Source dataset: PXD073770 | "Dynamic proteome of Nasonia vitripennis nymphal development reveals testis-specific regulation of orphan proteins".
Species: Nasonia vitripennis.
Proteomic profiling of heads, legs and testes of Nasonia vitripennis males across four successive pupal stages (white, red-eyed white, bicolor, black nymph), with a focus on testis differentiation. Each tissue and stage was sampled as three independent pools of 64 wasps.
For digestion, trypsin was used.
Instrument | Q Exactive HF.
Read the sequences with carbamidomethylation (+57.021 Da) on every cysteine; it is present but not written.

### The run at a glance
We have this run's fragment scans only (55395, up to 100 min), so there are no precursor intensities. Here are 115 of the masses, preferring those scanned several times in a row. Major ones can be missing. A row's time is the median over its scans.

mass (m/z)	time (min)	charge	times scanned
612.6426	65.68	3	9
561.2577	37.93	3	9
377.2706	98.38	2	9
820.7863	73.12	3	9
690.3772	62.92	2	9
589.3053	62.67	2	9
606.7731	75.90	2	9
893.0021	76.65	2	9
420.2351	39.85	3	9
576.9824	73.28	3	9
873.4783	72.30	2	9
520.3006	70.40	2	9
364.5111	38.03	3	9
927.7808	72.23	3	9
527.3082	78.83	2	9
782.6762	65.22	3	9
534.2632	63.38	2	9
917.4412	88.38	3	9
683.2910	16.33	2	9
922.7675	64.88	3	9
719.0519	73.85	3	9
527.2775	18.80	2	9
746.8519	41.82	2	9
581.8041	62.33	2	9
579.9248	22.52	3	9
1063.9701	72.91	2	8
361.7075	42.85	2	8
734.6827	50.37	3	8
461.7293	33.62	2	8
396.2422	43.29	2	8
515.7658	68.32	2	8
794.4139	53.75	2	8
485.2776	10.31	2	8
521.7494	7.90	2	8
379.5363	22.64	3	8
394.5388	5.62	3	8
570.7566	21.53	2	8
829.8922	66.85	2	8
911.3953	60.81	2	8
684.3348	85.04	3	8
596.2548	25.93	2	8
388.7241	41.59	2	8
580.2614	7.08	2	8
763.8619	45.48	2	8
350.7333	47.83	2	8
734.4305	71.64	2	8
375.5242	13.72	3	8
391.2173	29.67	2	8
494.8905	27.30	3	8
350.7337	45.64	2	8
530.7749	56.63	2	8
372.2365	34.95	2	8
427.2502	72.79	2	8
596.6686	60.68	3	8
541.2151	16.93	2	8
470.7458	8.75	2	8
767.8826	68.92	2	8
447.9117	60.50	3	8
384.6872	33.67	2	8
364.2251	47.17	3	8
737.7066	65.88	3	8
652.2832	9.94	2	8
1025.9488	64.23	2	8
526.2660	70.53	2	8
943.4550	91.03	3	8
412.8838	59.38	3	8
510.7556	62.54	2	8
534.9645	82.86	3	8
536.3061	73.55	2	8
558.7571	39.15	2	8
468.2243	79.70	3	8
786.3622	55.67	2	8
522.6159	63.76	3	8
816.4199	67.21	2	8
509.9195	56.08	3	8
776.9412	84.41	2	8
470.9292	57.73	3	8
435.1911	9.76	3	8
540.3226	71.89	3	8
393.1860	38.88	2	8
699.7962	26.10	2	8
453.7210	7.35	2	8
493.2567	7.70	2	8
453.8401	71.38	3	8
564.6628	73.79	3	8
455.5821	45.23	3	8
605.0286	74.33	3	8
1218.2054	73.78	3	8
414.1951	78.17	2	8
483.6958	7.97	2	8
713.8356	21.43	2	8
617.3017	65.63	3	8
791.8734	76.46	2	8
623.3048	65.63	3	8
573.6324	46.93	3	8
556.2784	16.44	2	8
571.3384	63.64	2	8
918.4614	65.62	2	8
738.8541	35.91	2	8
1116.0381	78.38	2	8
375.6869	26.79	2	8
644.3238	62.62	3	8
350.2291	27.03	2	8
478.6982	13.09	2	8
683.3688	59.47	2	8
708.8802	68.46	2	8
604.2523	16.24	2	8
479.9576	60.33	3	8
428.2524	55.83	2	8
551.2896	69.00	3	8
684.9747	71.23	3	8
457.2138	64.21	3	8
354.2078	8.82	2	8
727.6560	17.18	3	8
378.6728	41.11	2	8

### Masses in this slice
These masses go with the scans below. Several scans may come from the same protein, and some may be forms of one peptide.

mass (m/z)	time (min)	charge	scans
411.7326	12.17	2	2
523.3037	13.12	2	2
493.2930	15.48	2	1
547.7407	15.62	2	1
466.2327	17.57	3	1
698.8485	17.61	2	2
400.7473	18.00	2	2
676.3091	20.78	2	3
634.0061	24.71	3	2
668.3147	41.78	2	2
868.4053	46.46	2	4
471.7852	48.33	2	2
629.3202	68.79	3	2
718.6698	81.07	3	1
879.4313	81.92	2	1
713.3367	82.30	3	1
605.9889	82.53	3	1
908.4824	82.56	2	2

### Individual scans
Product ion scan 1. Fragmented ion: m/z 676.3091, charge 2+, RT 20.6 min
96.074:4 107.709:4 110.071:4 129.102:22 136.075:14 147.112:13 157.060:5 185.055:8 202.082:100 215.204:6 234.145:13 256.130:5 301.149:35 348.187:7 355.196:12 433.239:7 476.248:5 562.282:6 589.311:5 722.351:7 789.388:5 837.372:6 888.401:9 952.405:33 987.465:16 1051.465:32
Fragment assignments: 147.112 [y1 +K], 348.187 [y3 +SN], 476.248 [y4 +Q], 722.351 [y6 +M[Oxidation]V], 837.372 [y7 +D], 952.405 [y8 +D], 1051.465 [y9 +V], 202.082 [b2 +SN], 301.149 [b3 +V], 129.102 [y1-H2O], 888.401 [y8-CH4SO], 185.055 [b2-NH3]
Peptide call: SNVVDDM[Oxidation]VQSNK, very strong, 99%
Source protein: inositol-3-phosphate synthase (100120488, A0A7M7G4S9)

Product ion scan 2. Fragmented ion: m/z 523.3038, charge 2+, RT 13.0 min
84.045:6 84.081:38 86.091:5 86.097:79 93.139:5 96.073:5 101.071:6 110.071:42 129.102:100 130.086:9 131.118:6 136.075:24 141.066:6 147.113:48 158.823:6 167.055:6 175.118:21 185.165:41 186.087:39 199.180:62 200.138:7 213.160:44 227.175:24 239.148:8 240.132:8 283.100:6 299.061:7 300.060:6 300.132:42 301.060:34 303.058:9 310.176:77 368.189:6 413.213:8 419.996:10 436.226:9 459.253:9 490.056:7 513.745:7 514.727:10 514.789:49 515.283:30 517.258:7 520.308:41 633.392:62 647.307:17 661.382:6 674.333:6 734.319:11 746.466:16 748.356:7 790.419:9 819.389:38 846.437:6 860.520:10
Fragment assignments: 147.113 [y1 +K], 520.308 [y5], 633.392 [y6 +I], 860.520 [y8 +NL], 186.087 [b2 +AN], 300.132 [b3 +N], 413.213 [b4 +L], 129.102 [y1-H2O], 130.086 [y1-NH3], 283.100 [b3-NH3], 514.789 [precursor-NH3++], 84.081 [immonium K-NH3], 86.097 [immonium L/I]
Peptide call: ANNLISGTKK, very strong, 99%
Source protein: inositol-3-phosphate synthase (100120488, A0A7M7G4S9)

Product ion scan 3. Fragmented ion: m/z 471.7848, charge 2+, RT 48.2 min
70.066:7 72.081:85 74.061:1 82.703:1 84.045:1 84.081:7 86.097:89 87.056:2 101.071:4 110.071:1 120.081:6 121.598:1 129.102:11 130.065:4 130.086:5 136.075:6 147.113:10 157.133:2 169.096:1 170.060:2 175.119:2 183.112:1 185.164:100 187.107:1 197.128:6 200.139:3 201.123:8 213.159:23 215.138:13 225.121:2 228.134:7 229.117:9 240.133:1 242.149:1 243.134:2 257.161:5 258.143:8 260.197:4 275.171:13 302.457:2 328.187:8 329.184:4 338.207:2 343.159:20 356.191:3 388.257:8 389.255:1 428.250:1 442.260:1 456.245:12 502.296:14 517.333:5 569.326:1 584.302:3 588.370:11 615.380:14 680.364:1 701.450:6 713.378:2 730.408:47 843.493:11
Fragment assignments: 147.113 [y1 +K], 275.171 [y2 +Q], 388.257 [y3 +L], 502.296 [y4 +N], 615.380 [y5 +I], 730.408 [y6 +D], 843.493 [y7 +L], 213.159 [b2 +VL], 328.187 [b3 +D], 129.102 [y1-H2O], 130.086 [y1-NH3], 257.161 [y2-H2O], 258.143 [y2-NH3], 713.378 [y6-NH3], 185.164 [a2], 200.139 [int. IN-CO], 201.123 [int. LD-CO], 228.134 [int. IN], 229.117 [int. LD], 242.149 [int. LQ], 343.159 [int. DIN], 356.191 [int. NLQ], 456.245 [int. LDIN], 72.081 [immonium V], 84.045 [immonium Q-NH3], 84.081 [immonium K-NH3], 86.097 [immonium L/I], 87.056 [immonium N], 101.071 [immonium Q]
Peptide call: VLDINLQK, very strong, 99%
Source protein: inositol-3-phosphate synthase (100120488, A0A7M7G4S9)

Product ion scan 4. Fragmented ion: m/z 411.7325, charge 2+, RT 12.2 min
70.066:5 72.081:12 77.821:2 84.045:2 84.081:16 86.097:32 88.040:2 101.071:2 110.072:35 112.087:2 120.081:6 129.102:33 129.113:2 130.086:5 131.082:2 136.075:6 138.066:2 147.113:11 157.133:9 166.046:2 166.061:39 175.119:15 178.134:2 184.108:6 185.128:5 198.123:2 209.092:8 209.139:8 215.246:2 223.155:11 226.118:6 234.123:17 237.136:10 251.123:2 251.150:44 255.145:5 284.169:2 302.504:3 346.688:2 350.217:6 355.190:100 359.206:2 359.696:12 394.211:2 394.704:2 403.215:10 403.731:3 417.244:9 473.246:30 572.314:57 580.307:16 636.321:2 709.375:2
Fragment assignments: 175.119 [y1 +R], 359.206 [y3 +SP], 473.246 [y4 +N], 572.314 [y5 +V], 709.375 [y6 +H], 355.190 [y6++], 251.150 [b2 +IH], 350.217 [b3 +V], 255.145 [y2-NH3], 223.155 [a2], 403.215 [precursor-NH3++], 209.139 [int. HV-CO], 237.136 [int. HV], 70.066 [immonium P], 72.081 [immonium V], 86.097 [immonium L/I], 110.072 [immonium H], 112.087 [immonium R-NH3], 129.113 [immonium R]
Peptide call: IHVNSPR, very strong, 99%
Source protein: inositol-3-phosphate synthase (100120488, A0A7M7G4S9)

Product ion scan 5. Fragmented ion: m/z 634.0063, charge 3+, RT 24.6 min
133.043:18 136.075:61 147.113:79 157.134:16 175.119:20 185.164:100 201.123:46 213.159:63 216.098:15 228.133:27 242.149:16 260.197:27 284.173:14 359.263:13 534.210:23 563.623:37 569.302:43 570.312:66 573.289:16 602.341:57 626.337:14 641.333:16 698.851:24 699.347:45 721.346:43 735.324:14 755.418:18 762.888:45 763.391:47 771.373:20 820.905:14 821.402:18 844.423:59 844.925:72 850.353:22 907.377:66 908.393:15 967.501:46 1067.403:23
Fragment assignments: 147.113 [y1 +K], 260.197 [y2 +I], 359.263 [y3 +V], 755.418 [y6 +HCV], 967.501 [y8 +PD], 641.333 [y11++ +GEK], 698.851 [y12++ +D], 762.888 [y13++ +K], 844.423 [y14++ +Y], 213.159 [b2 +VL], 573.289 [b10++], 771.373 [b13++ +HCV], 820.905 [b14++ +V], 185.164 [a2], 133.043 [immonium C(cam)], 136.075 [immonium Y], 763.391 [y13++ isotope], 821.402 [b14++ isotope], 844.925 [y14++ isotope]
Peptide call: VLYKDGEKPDHCVVIK, very strong, 99%
Source protein: inositol-3-phosphate synthase (100120488, A0A7M7G4S9)

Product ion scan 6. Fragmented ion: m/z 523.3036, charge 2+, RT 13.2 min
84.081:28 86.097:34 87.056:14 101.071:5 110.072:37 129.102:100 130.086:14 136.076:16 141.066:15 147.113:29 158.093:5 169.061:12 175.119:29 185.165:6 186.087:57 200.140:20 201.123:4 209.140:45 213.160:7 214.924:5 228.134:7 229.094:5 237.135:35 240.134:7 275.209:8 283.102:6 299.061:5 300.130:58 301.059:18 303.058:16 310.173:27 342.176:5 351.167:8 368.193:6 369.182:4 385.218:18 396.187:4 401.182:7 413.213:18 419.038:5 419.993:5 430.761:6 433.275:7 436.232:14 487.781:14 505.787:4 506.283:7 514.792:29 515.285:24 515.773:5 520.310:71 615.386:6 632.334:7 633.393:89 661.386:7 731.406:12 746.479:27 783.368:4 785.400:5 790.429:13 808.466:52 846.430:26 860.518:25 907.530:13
The same precursor as scan 2 and at about the same time. The peaks in common include that scan's b2, b3, b4, y1, y5, y6 and y8.
Fragment assignments: 147.113 [y1 +K], 275.209 [y2 +K], 433.275 [y4 +GT], 520.310 [y5 +S], 633.393 [y6 +I], 746.479 [y7 +L], 860.518 [y8 +N], 430.761 [y8++], 487.781 [y9++ +N], 186.087 [b2 +AN], 300.130 [b3 +N], 413.213 [b4 +L], 129.102 [y1-H2O], 130.086 [y1-NH3], 615.386 [y6-H2O], 169.061 [b2-NH3], 283.102 [b3-NH3], 396.187 [b4-NH3], 158.093 [a2], 385.218 [a4], 514.792 [precursor-NH3++], 200.140 [int. NL-CO], 201.123 [int. IS], 228.134 [int. NL], 229.094 [int. NN], 342.176 [int. NNL], 84.081 [immonium K-NH3], 86.097 [immonium L/I], 87.056 [immonium N]
Peptide call: ANNLISGTKK, very strong, 99%
Source protein: inositol-3-phosphate synthase (100120488, A0A7M7G4S9)

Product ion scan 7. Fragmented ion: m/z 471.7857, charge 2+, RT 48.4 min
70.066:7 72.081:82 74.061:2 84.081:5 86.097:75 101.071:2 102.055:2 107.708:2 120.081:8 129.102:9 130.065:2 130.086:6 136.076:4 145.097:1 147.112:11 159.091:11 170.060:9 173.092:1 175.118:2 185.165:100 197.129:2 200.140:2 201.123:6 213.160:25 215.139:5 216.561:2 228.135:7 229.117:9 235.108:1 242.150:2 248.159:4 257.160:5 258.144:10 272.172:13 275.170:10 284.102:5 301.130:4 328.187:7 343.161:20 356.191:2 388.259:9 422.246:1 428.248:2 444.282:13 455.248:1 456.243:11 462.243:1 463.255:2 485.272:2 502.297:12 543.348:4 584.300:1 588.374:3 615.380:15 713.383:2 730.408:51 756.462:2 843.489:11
The same precursor as scan 3 and at about the same time. Recurring here: scan 3's b3, y1, y2, y3, y4, y5, y6 and y7.
Fragment assignments: 147.112 [y1 +K], 275.170 [y2 +Q], 388.259 [y3 +L], 502.297 [y4 +N], 615.380 [y5 +I], 730.408 [y6 +D], 843.489 [y7 +L], 422.246 [y7++], 213.160 [b2 +VL], 328.187 [b3 +D], 129.102 [y1-H2O], 130.086 [y1-NH3], 257.160 [y2-H2O], 258.144 [y2-NH3], 485.272 [y4-NH3], 713.383 [y6-NH3], 185.165 [a2], 200.140 [int. IN-CO], 201.123 [int. LD-CO], 228.135 [int. IN], 229.117 [int. LD], 242.150 [int. LQ], 343.161 [int. DIN], 356.191 [int. NLQ], 456.243 [int. LDIN], 72.081 [immonium V], 84.081 [immonium K-NH3], 86.097 [immonium L/I], 101.071 [immonium Q]
Peptide call: VLDINLQK, very strong, 99%
Source protein: inositol-3-phosphate synthase (100120488, A0A7M7G4S9)

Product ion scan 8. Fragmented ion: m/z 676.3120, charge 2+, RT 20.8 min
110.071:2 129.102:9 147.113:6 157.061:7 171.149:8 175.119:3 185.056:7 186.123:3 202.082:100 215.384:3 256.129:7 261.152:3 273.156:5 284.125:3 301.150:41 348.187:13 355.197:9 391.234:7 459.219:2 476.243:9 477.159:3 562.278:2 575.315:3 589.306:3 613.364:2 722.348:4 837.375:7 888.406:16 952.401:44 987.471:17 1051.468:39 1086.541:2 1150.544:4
Same precursor as scan 1 and at about the same time. Shared peaks include scan 1's b3, y1, y3, y4, y6, y7, y8 and y9.
Fragment assignments: 147.113 [y1 +K], 261.152 [y2 +N], 348.187 [y3 +S], 476.243 [y4 +Q], 575.315 [y5 +V], 722.348 [y6 +M[Oxidation]], 837.375 [y7 +D], 952.401 [y8 +D], 1051.468 [y9 +V], 1150.544 [y10 +V], 202.082 [b2 +SN], 301.150 [b3 +V], 129.102 [y1-H2O], 459.219 [y4-NH3], 888.406 [y8-CH4SO], 987.471 [y9-CH4SO], 1086.541 [y10-CH4SO], 185.056 [b2-NH3], 284.125 [b3-NH3], 273.156 [a3]
Peptide call: SNVVDDM[Oxidation]VQSNK, very strong, 99%
Source protein: inositol-3-phosphate synthase (100120488, A0A7M7G4S9)

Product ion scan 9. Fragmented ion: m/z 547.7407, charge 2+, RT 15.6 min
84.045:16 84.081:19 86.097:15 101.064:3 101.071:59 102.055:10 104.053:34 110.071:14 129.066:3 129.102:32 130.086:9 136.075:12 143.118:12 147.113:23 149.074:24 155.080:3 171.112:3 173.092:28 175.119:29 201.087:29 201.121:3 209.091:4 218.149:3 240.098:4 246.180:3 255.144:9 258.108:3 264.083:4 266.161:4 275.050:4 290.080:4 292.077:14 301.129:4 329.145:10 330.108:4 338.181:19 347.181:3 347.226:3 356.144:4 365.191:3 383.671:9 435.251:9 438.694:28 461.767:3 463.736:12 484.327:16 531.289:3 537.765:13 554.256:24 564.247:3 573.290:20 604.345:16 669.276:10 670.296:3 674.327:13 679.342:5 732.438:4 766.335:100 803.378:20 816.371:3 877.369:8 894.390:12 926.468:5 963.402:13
Fragment assignments: 175.119 [y1 +R], 338.181 [y2 +Y], 554.256 [y4 +SE], 669.276 [y5 +D], 766.335 [y6 +P], 383.671 [y6++], 894.390 [y7 +Q], 201.087 [b2 +AE], 329.145 [b3 +Q], 877.369 [y7-NH3], 438.694 [y7-H2O++], 173.092 [a2], 84.045 [immonium E-H2O], 101.071 [immonium Q], 102.055 [immonium E], 136.075 [immonium Y]
Peptide call: AEQPDSEYR, very strong, 99%
Source protein: inositol-3-phosphate synthase (100120488, A0A7M7G4S9)

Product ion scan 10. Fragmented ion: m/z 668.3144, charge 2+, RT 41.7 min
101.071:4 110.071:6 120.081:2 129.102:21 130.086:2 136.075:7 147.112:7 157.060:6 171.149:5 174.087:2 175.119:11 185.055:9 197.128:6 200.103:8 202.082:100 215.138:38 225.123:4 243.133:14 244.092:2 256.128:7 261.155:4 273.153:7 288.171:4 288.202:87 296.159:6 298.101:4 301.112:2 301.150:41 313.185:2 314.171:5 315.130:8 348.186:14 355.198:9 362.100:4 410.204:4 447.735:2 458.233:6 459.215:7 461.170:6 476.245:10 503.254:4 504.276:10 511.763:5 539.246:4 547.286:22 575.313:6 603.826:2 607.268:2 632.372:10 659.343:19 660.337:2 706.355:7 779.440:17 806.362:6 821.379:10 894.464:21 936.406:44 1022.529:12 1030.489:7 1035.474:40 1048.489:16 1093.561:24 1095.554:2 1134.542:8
Against scan 1, the neutral mass is about 15.99 Da lighter. The peaks in common include scan 1's b2, b3, y1, y3 and y4. Moved by the same mass: scan 1's y6 to 706.355, y7 to 821.379, y8 to 936.406, y9 to 1035.474.
Fragment assignments: 147.112 [y1 +K], 261.155 [y2 +N], 348.186 [y3 +S], 476.245 [y4 +Q], 575.313 [y5 +V], 706.355 [y6 +M], 821.379 [y7 +D], 936.406 [y8 +D], 1035.474 [y9 +V], 1134.542 [y10 +V], 202.082 [b2 +SN], 301.150 [b3 +V], 129.102 [y1-H2O], 130.086 [y1-NH3], 458.233 [y4-H2O], 459.215 [y4-NH3], 185.055 [b2-NH3], 174.087 [a2], 273.153 [a3], 313.185 [int. NVV], 314.171 [int. VVD], 362.100 [int. DDM], 461.170 [int. VDDM], 101.071 [immonium Q]
Peptide call: SNVVDDMVQSNK, very strong, 99%
Source protein: inositol-3-phosphate synthase (100120488, A0A7M7G4S9)

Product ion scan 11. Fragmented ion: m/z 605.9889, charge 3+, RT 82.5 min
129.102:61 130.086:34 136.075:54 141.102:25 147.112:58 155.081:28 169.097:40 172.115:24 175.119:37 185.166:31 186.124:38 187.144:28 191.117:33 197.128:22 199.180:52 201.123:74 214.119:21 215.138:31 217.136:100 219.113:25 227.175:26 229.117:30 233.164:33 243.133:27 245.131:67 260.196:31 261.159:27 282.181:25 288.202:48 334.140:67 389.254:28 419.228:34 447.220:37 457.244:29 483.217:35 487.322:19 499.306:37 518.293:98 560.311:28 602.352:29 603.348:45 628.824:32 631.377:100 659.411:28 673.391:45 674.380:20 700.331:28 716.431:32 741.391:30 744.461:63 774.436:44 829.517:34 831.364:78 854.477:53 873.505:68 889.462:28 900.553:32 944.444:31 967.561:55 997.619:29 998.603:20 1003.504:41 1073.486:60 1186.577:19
Fragment assignments: 147.112 [y1 +K], 260.196 [y2 +L], 187.144 [y3++ +L], 487.322 [y4 +N], 602.352 [y5 +D], 673.391 [y6 +A], 774.436 [y7 +T], 889.462 [y8 +D], 1003.504 [y9 +N], 628.824 [y12++ +PGV], 219.113 [b2 +FA], 334.140 [b3 +D], 447.220 [b4 +I], 560.311 [b5 +L], 129.102 [y1-H2O], 130.086 [y1-NH3], 191.117 [a2], 419.228 [a4], 483.217 [int. PGVND]
Peptide call: FADILPGVNDTADNLLK, very strong, 99%
Source protein: inositol-3-phosphate synthase (100120488, A0A7M7G4S9)
Probable second peptide in the scan: MLLLNAVYFK, 2+, precursor 606.35. Ions: 245.131 [b2], 457.244 [y3], 741.391 [y6], 854.477 [y7], 967.561 [y8]

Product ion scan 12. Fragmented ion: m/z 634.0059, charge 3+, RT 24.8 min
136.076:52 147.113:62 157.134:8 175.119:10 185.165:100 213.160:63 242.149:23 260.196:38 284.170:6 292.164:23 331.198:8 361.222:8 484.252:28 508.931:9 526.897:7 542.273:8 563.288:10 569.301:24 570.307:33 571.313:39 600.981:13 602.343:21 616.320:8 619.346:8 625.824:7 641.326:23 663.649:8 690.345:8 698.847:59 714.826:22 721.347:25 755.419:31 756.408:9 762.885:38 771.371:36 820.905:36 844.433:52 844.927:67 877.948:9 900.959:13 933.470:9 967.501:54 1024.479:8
Same precursor as scan 5 and at about the same time. Recurring here: scan 5's y1, y2, y6, y8, y11++, y12++, y13++ and y14++.
Fragment assignments: 147.113 [y1 +K], 260.196 [y2 +I], 755.419 [y6], 967.501 [y8 +PD], 484.252 [y8++], 641.326 [y11++ +GEK], 698.847 [y12++ +D], 762.885 [y13++ +K], 508.931 [y13+++], 844.433 [y14++ +Y], 563.288 [y14+++], 900.959 [y15++ +L], 600.981 [y15+++], 213.160 [b2 +VL], 619.346 [b5 +YKD], 771.371 [b13++], 820.905 [b14++ +V], 690.345 [y12-NH3++], 185.165 [a2], 292.164 [int. YK], 136.076 [immonium Y]
Peptide call: VLYKDGEKPDHCVVIK, very strong, 99%
Source protein: inositol-3-phosphate synthase (100120488, A0A7M7G4S9)

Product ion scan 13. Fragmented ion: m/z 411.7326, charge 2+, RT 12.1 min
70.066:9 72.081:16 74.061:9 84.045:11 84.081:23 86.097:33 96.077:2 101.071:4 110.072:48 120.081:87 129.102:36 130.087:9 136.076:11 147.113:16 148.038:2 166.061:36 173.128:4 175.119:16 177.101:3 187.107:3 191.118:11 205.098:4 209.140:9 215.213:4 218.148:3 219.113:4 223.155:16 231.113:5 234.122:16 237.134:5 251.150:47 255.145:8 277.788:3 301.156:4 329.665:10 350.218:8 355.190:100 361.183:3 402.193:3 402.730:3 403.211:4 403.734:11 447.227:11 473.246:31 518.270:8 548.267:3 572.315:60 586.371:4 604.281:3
Same precursor as scan 4 and at about the same time. Recurring here: that scan's b2, b3, y1, y4, y5 and y6++.
Fragment assignments: 175.119 [y1 +R], 473.246 [y4 +NSP], 572.315 [y5 +V], 355.190 [y6++ +H], 251.150 [b2 +IH], 350.218 [b3 +V], 255.145 [y2-NH3], 223.155 [a2], 402.730 [precursor-H2O++], 209.140 [int. HV-CO], 237.134 [int. HV], 70.066 [immonium P], 72.081 [immonium V], 86.097 [immonium L/I], 110.072 [immonium H]
Peptide call: IHVNSPR, strong, 95%
Source protein: inositol-3-phosphate synthase (100120488, A0A7M7G4S9)

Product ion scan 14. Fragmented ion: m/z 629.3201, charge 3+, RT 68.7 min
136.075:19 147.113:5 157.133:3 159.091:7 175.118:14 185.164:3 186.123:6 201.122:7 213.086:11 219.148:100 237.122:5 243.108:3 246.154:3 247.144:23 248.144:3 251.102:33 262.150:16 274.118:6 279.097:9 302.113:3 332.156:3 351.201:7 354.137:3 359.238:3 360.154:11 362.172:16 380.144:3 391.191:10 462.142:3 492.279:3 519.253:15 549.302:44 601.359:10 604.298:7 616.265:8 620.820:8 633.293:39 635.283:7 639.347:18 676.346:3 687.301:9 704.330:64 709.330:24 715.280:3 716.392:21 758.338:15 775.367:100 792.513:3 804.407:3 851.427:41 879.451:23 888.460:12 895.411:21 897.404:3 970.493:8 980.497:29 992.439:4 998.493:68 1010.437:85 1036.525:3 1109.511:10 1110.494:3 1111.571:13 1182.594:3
Fragment assignments: 175.118 [y1 +R], 262.150 [y2 +S], 391.191 [y3 +E], 519.253 [y4 +Q], 633.293 [y5 +N], 704.330 [y6 +A], 775.367 [y7 +A], 492.279 [b4], 639.347 [b5 +F], 851.427 [b7 +PD], 998.493 [b8 +F], 1111.571 [b9 +I], 616.265 [y5-NH3], 687.301 [y6-NH3], 758.338 [y7-NH3], 970.493 [a8], 201.122 [int. SL], 213.086 [int. PD], 243.108 [int. NQ], 360.154 [int. FPD], 136.075 [immonium Y]
Peptide call: KSLYFPDFIAANQESR, very strong, 99%
Source protein: inositol-3-phosphate synthase (100120488, A0A7M7G4S9)
Probable second peptide in the scan: FVDWCPTGFK, 2+, precursor 628.79. Ions: 147.113 [y1], 247.144 [b2], 351.201 [y3], 549.302 [y5], 709.330 [y6], 895.411 [y7], 1010.437 [y8]

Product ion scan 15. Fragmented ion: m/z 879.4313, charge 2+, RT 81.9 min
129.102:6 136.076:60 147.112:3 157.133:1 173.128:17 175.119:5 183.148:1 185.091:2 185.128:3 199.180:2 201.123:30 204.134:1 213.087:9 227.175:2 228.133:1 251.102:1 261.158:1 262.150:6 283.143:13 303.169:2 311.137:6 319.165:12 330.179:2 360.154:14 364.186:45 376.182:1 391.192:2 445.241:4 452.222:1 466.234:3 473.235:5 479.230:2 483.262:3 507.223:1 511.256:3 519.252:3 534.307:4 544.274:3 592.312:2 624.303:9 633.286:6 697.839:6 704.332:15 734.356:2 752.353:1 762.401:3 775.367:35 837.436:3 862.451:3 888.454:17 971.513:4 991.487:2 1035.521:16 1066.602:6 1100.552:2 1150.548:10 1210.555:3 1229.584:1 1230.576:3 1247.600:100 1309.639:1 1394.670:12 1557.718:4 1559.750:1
Against scan 14, this peptide measures about 128.09 Da lighter. The peaks in common include that scan's y1, y2, y3, y4, y6 and y7. Moved by the same mass: that scan's b4 to 364.186 (b3 here), b5 to 511.256 (b4 here).
Fragment assignments: 175.119 [y1 +R], 262.150 [y2 +S], 391.192 [y3 +E], 519.252 [y4 +Q], 704.332 [y6 +AN], 775.367 [y7 +A], 888.454 [y8 +I], 1035.521 [y9 +F], 1150.548 [y10 +D], 1247.600 [y11 +P], 624.303 [y11++], 1394.670 [y12 +F], 697.839 [y12++], 1557.718 [y13 +Y], 201.123 [b2 +SL], 364.186 [b3 +Y], 511.256 [b4 +F], 1229.584 [y11-H2O], 1230.576 [y11-NH3], 173.128 [a2], 483.262 [a4], 157.133 [int. IA-CO], 185.091 [int. PD-CO], 185.128 [int. IA], 213.087 [int. PD], 261.158 [int. FI], 283.143 [int. YF-CO], 311.137 [int. YF], 360.154 [int. FPD], 473.235 [int. PDFI], 507.223 [int. FPDF], 544.274 [int. PDFIA], 136.076 [immonium Y]
Peptide call: SLYFPDFIAANQESR, very strong, 99%
Source protein: inositol-3-phosphate synthase (100120488, A0A7M7G4S9)

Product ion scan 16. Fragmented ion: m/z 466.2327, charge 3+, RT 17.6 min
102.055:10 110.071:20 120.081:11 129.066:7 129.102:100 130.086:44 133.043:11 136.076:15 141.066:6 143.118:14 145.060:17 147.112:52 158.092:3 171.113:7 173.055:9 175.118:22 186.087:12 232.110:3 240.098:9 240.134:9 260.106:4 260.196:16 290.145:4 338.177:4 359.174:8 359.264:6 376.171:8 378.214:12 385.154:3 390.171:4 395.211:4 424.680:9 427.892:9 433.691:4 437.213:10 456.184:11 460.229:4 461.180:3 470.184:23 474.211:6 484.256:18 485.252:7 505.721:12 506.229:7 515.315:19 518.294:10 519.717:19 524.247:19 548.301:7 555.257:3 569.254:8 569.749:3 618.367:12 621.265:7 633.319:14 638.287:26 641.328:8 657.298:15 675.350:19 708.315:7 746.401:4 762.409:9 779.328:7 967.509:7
Relative to scan 12, the neutral mass is about 503.32 Da lighter. Shared peaks include that scan's y1, y2, y8, y8++ and y11++. Shifted by that mass, divided by the ion's charge: scan 12's b13++ to 519.717 (b9++ here), b14++ to 569.254 (b10++ here).
Fragment assignments: 147.112 [y1 +K], 260.196 [y2 +I], 359.264 [y3 +V], 618.367 [y5 +CV], 378.214 [y6++ +H], 967.509 [y8 +PD], 484.256 [y8++], 548.301 [y9++ +K], 641.328 [y11++ +GE], 427.892 [y11+++], 173.055 [b2 +DG], 779.328 [b7], 390.171 [b7++], 470.184 [b8++ +C], 519.717 [b9++ +V], 569.254 [b10++ +V], 129.102 [y1-H2O], 130.086 [y1-NH3], 461.180 [b8-H2O++], 145.060 [a2], 460.229 [precursor-H2O+++], 359.174 [int. CVV], 708.315 [int. PDHCVV], 102.055 [immonium E], 110.071 [immonium H], 133.043 [immonium C(cam)]
Peptide call: DGEKPDHCVVIK, very strong, 99%
Source protein: inositol-3-phosphate synthase (100120488, A0A7M7G4S9)

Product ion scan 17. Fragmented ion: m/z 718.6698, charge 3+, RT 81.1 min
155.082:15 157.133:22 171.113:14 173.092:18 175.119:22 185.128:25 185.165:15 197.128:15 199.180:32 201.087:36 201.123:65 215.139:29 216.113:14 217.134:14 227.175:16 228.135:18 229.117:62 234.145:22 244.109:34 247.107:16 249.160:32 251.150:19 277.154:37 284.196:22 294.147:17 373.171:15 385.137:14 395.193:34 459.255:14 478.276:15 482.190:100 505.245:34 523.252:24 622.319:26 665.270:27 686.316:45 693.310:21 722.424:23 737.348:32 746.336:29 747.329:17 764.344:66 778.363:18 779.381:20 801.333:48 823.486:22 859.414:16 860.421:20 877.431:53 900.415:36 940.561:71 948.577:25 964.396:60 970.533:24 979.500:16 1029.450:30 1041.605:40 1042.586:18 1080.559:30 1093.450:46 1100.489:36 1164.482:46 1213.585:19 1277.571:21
Fragment assignments: 294.147 [y2 +M[Oxidation]K], 395.193 [y3 +T], 523.252 [y4 +Q], 686.316 [y5 +Y], 801.333 [y6 +D], 964.396 [y7 +Y], 1093.450 [y8 +E], 1164.482 [y9 +A], 1277.571 [y10 +L], 229.117 [b2 +VE], 693.310 [b6], 764.344 [b7 +A], 877.431 [b8 +I], 459.255 [y4-CH4SO], 505.245 [y4-H2O], 622.319 [y5-CH4SO], 737.348 [y6-CH4SO], 1029.450 [y8-CH4SO], 1100.489 [y9-CH4SO], 746.336 [b7-H2O], 859.414 [b8-H2O], 201.123 [a2], 373.171 [int. TAEA]
Peptide call: VEYTAEAILAEYDYQTM[Oxidation]K, very strong, 99%
Source protein: inositol-3-phosphate synthase (100120488, A0A7M7G4S9)

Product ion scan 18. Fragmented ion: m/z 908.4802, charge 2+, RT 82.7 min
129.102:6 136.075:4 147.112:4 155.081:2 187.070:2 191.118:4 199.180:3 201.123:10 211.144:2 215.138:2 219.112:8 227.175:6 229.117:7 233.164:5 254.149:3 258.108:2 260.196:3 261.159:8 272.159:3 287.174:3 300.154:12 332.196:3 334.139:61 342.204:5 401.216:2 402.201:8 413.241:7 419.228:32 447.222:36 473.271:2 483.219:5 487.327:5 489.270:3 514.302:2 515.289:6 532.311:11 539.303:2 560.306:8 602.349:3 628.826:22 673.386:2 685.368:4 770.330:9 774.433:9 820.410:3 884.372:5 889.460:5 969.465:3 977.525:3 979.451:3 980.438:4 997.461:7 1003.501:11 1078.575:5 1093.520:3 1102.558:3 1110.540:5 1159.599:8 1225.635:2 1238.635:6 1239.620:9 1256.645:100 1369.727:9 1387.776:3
Same neutral mass as scan 11, at another charge and at about the same time. Recurring here: that scan's y2, y4, y5, y6, y7, y8, y9 and y12++.
Fragment assignments: 147.112 [y1 +K], 260.196 [y2 +L], 487.327 [y4 +NL], 602.349 [y5 +D], 673.386 [y6 +A], 774.433 [y7 +T], 889.460 [y8 +D], 1003.501 [y9 +N], 1159.599 [y11 +GV], 1256.645 [y12 +P], 628.826 [y12++], 1369.727 [y13 +L], 685.368 [y13++], 219.112 [b2 +FA], 334.139 [b3 +D], 447.222 [b4 +I], 560.306 [b5 +L], 129.102 [y1-H2O], 1238.635 [y12-H2O], 1239.620 [y12-NH3], 191.118 [a2], 419.228 [a4], 532.311 [a5], 155.081 [int. PG], 187.070 [int. AD], 199.180 [int. IL-CO], 201.123 [int. DI-CO], 211.144 [int. LP], 227.175 [int. IL], 229.117 [int. DI], 254.149 [int. PGV], 300.154 [int. ADI], 342.204 [int. DIL], 413.241 [int. ADIL], 483.219 [int. PGVND]
Peptide call: FADILPGVNDTADNLLK, very strong, 99%
Source protein: inositol-3-phosphate synthase (100120488, A0A7M7G4S9)

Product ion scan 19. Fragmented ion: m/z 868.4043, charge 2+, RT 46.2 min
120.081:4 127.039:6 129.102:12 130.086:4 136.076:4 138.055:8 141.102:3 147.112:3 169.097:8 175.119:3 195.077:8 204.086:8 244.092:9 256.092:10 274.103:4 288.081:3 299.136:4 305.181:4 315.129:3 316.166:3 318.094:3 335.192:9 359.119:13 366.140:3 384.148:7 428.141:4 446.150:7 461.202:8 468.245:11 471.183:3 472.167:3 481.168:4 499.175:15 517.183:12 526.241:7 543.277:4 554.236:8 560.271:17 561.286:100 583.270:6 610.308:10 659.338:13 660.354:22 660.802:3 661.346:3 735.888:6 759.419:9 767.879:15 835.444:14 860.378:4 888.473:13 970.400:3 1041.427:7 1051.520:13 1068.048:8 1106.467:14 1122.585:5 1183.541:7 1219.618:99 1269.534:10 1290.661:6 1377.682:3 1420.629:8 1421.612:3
Fragment assignments: 147.112 [y1 +K], 335.192 [y3 +ST], 561.286 [y5 +PE], 660.354 [y6 +V], 759.419 [y7 +V], 888.473 [y8 +E], 1051.520 [y9 +Y], 1219.618 [y11 +PA], 610.308 [y11++], 1290.661 [y12 +A], 1377.682 [y13 +S], 244.092 [b3 +AGD], 359.119 [b4 +D], 446.150 [b5 +S], 517.183 [b6 +A], 129.102 [y1-H2O], 130.086 [y1-NH3], 543.277 [y5-H2O], 428.141 [b5-H2O], 499.175 [b6-H2O], 141.102 [int. AP-CO], 169.097 [int. AP], 256.092 [int. DSA-H2O], 274.103 [int. DSA], 288.081 [int. GDD], 318.094 [int. DDS], 461.202 [int. PAYE], 560.271 [int. PAYEV], 659.338 [int. PAYEVV], 136.076 [immonium Y]
Peptide call: AGDDSAPAYEVVPESTK, very strong, 99%
Source protein: inositol-3-phosphate synthase (100120488, A0A7M7G4S9)

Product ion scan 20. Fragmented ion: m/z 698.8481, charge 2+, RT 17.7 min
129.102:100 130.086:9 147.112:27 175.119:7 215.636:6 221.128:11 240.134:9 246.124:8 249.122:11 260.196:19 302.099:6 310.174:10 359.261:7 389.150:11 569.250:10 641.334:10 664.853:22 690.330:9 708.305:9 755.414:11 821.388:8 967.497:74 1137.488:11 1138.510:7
Same neutral mass as scan 16, in a different charge state and at about the same time. Recurring here: that scan's b10++, y1, y2, y3, y8 and y11++.
Fragment assignments: 147.112 [y1 +K], 260.196 [y2 +I], 359.261 [y3 +V], 755.414 [y6 +HCV], 967.497 [y8 +PD], 641.334 [y11++ +GEK], 302.099 [b3 +DGE], 1137.488 [b10], 569.250 [b10++], 129.102 [y1-H2O], 130.086 [y1-NH3], 690.330 [precursor-NH3++], 708.305 [int. PDHCVV]
Peptide call: DGEKPDHCVVIK, very strong, 99%
Source protein: inositol-3-phosphate synthase (100120488, A0A7M7G4S9)

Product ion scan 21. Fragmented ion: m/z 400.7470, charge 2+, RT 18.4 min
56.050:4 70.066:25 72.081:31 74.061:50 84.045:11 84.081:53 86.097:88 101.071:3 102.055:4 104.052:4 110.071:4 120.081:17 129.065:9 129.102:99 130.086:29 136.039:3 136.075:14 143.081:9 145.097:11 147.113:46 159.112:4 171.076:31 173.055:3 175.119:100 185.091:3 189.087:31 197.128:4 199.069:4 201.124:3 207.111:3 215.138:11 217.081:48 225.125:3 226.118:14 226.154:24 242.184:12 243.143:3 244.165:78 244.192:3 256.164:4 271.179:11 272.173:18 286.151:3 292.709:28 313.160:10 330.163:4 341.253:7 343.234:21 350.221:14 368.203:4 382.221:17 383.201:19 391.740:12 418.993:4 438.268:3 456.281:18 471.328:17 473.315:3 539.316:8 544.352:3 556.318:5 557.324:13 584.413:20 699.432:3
Fragment assignments: 147.113 [y1 +K], 244.165 [y2 +P], 343.234 [y3 +V], 471.328 [y4 +K], 584.413 [y5 +I], 292.709 [y5++], 699.432 [y6 +D], 350.221 [y6++], 217.081 [b2 +TD], 330.163 [b3 +I], 557.324 [b5 +KV], 129.102 [y1-H2O], 130.086 [y1-NH3], 226.154 [y2-H2O], 199.069 [b2-H2O], 539.316 [b5-H2O], 74.061 [a1], 189.087 [a2], 391.740 [precursor-H2O++], 197.128 [int. VP], 242.184 [int. IK], 341.253 [int. IKV], 456.281 [int. DIKV], 70.066 [immonium P], 72.081 [immonium V], 84.081 [immonium K-NH3], 86.097 [immonium L/I]
Peptide call: TDIKVPK, very strong, 99%
Source protein: inositol-3-phosphate synthase (100120488, A0A7M7G4S9)

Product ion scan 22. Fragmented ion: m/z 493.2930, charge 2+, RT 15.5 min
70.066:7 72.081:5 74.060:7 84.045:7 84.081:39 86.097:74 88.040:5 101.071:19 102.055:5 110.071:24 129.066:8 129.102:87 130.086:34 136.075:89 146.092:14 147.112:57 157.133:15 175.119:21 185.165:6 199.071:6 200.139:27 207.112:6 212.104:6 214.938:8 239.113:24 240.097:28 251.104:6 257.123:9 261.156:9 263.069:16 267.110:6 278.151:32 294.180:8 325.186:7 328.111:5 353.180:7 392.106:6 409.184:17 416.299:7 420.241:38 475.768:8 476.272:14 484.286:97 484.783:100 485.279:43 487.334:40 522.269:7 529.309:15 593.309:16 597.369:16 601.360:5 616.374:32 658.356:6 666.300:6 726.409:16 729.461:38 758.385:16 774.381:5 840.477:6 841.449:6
Fragment assignments: 147.112 [y1 +K], 416.299 [y3 +IR], 487.334 [y4 +A], 616.374 [y5 +E], 729.461 [y6 +L], 257.123 [b2 +QQ], 420.241 [b7++], 129.102 [y1-H2O], 130.086 [y1-NH3], 840.477 [y7-NH3], 239.113 [b2-H2O], 240.097 [b2-NH3], 353.180 [b3-NH3], 101.071 [a1], 484.286 [precursor-H2O++], 484.783 [precursor-NH3++], 84.045 [immonium E-H2O], 84.081 [immonium K-NH3], 86.097 [immonium L/I], 102.055 [immonium E]
Peptide call: QQLEAIRK, very strong, 99%
Source protein: inositol-3-phosphate synthase (100120488, A0A7M7G4S9)

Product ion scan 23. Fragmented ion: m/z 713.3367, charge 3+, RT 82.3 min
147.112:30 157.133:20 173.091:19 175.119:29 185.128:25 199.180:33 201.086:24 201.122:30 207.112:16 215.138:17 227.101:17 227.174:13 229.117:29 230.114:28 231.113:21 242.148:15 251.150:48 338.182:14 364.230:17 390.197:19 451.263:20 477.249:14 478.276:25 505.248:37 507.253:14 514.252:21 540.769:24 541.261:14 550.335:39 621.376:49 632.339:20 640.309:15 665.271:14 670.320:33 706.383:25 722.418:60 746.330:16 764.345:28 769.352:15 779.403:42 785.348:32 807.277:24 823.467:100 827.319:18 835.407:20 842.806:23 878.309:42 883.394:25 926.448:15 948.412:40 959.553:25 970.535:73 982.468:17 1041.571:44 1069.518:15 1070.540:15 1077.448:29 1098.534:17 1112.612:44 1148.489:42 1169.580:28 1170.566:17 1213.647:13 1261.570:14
Relative to scan 17, this peptide measures about 16.00 Da lighter. Recurring here: that scan's b2 and b7. Shifted by that mass: scan 17's y4 to 507.253, y5 to 670.320, y6 to 785.348, y7 to 948.412, y8 to 1077.448.
Fragment assignments: 147.112 [y1 +K], 507.253 [y4 +QTM], 670.320 [y5 +Y], 785.348 [y6 +D], 948.412 [y7 +Y], 1077.448 [y8 +E], 1148.489 [y9 +A], 1261.570 [y10 +L], 229.117 [b2 +VE], 764.345 [b7], 746.330 [b7-H2O], 201.122 [a2]
Peptide call: VEYTAEAILAEYDYQTMK, very strong, 99%
Source protein: inositol-3-phosphate synthase (100120488, A0A7M7G4S9)
Probable second peptide in the scan: IHINPGM[Oxidation]FTAAFTTAVIYR, 3+, precursor 713.71. Ions: 175.119 [y1], 251.150 [b2], 338.182 [y2], 451.263 [y3], 478.276 [b4], 550.335 [y4], 722.418 [y6], 823.467 [y7], 926.448 [b8], 970.535 [y8], 1041.571 [y9], 1098.534 [b10], 1112.612 [y10], 1169.580 [b11], 1213.647 [y11]

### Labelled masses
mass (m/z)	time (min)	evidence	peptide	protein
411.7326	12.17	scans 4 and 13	IHVNSPR	inositol-3-phosphate synthase (A0A7M7G4S9)
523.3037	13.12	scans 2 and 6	ANNLISGTKK	inositol-3-phosphate synthase (A0A7M7G4S9)
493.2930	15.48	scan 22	QQLEAIRK	inositol-3-phosphate synthase (A0A7M7G4S9)
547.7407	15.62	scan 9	AEQPDSEYR	inositol-3-phosphate synthase (A0A7M7G4S9)
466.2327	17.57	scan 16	DGEKPDHCVVIK	inositol-3-phosphate synthase (A0A7M7G4S9)
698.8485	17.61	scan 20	DGEKPDHCVVIK	inositol-3-phosphate synthase (A0A7M7G4S9)
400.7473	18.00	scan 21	TDIKVPK	inositol-3-phosphate synthase (A0A7M7G4S9)
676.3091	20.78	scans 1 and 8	SNVVDDM[Oxidation]VQSNK	inositol-3-phosphate synthase (A0A7M7G4S9)
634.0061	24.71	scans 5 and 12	VLYKDGEKPDHCVVIK	inositol-3-phosphate synthase (A0A7M7G4S9)
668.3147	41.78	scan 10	SNVVDDMVQSNK	inositol-3-phosphate synthase (A0A7M7G4S9)
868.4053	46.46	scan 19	AGDDSAPAYEVVPESTK	inositol-3-phosphate synthase (A0A7M7G4S9)
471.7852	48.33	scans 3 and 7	VLDINLQK	inositol-3-phosphate synthase (A0A7M7G4S9)
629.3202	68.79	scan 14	KSLYFPDFIAANQESR	inositol-3-phosphate synthase (A0A7M7G4S9)
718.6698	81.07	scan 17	VEYTAEAILAEYDYQTM[Oxidation]K	inositol-3-phosphate synthase (A0A7M7G4S9)
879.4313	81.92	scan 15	SLYFPDFIAANQESR	inositol-3-phosphate synthase (A0A7M7G4S9)
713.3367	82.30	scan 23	VEYTAEAILAEYDYQTMK	inositol-3-phosphate synthase (A0A7M7G4S9)
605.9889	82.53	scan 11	FADILPGVNDTADNLLK	inositol-3-phosphate synthase (A0A7M7G4S9)
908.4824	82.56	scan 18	FADILPGVNDTADNLLK	inositol-3-phosphate synthase (A0A7M7G4S9)

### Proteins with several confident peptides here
- Scans 1, 2, 3, 4, 5, 6, 7, 8, 9, 10, 11, 12, 13, 14, 15, 16, 17, 18, 19, 20, 21, 22 and 23: 14 peptides of inositol-3-phosphate synthase (100120488, A0A7M7G4S9). These scans cover residues 6-30, 34-50, 55-61, 158-165, 178-211, 236-252, 360-387 and 448-456 of its 522 residues.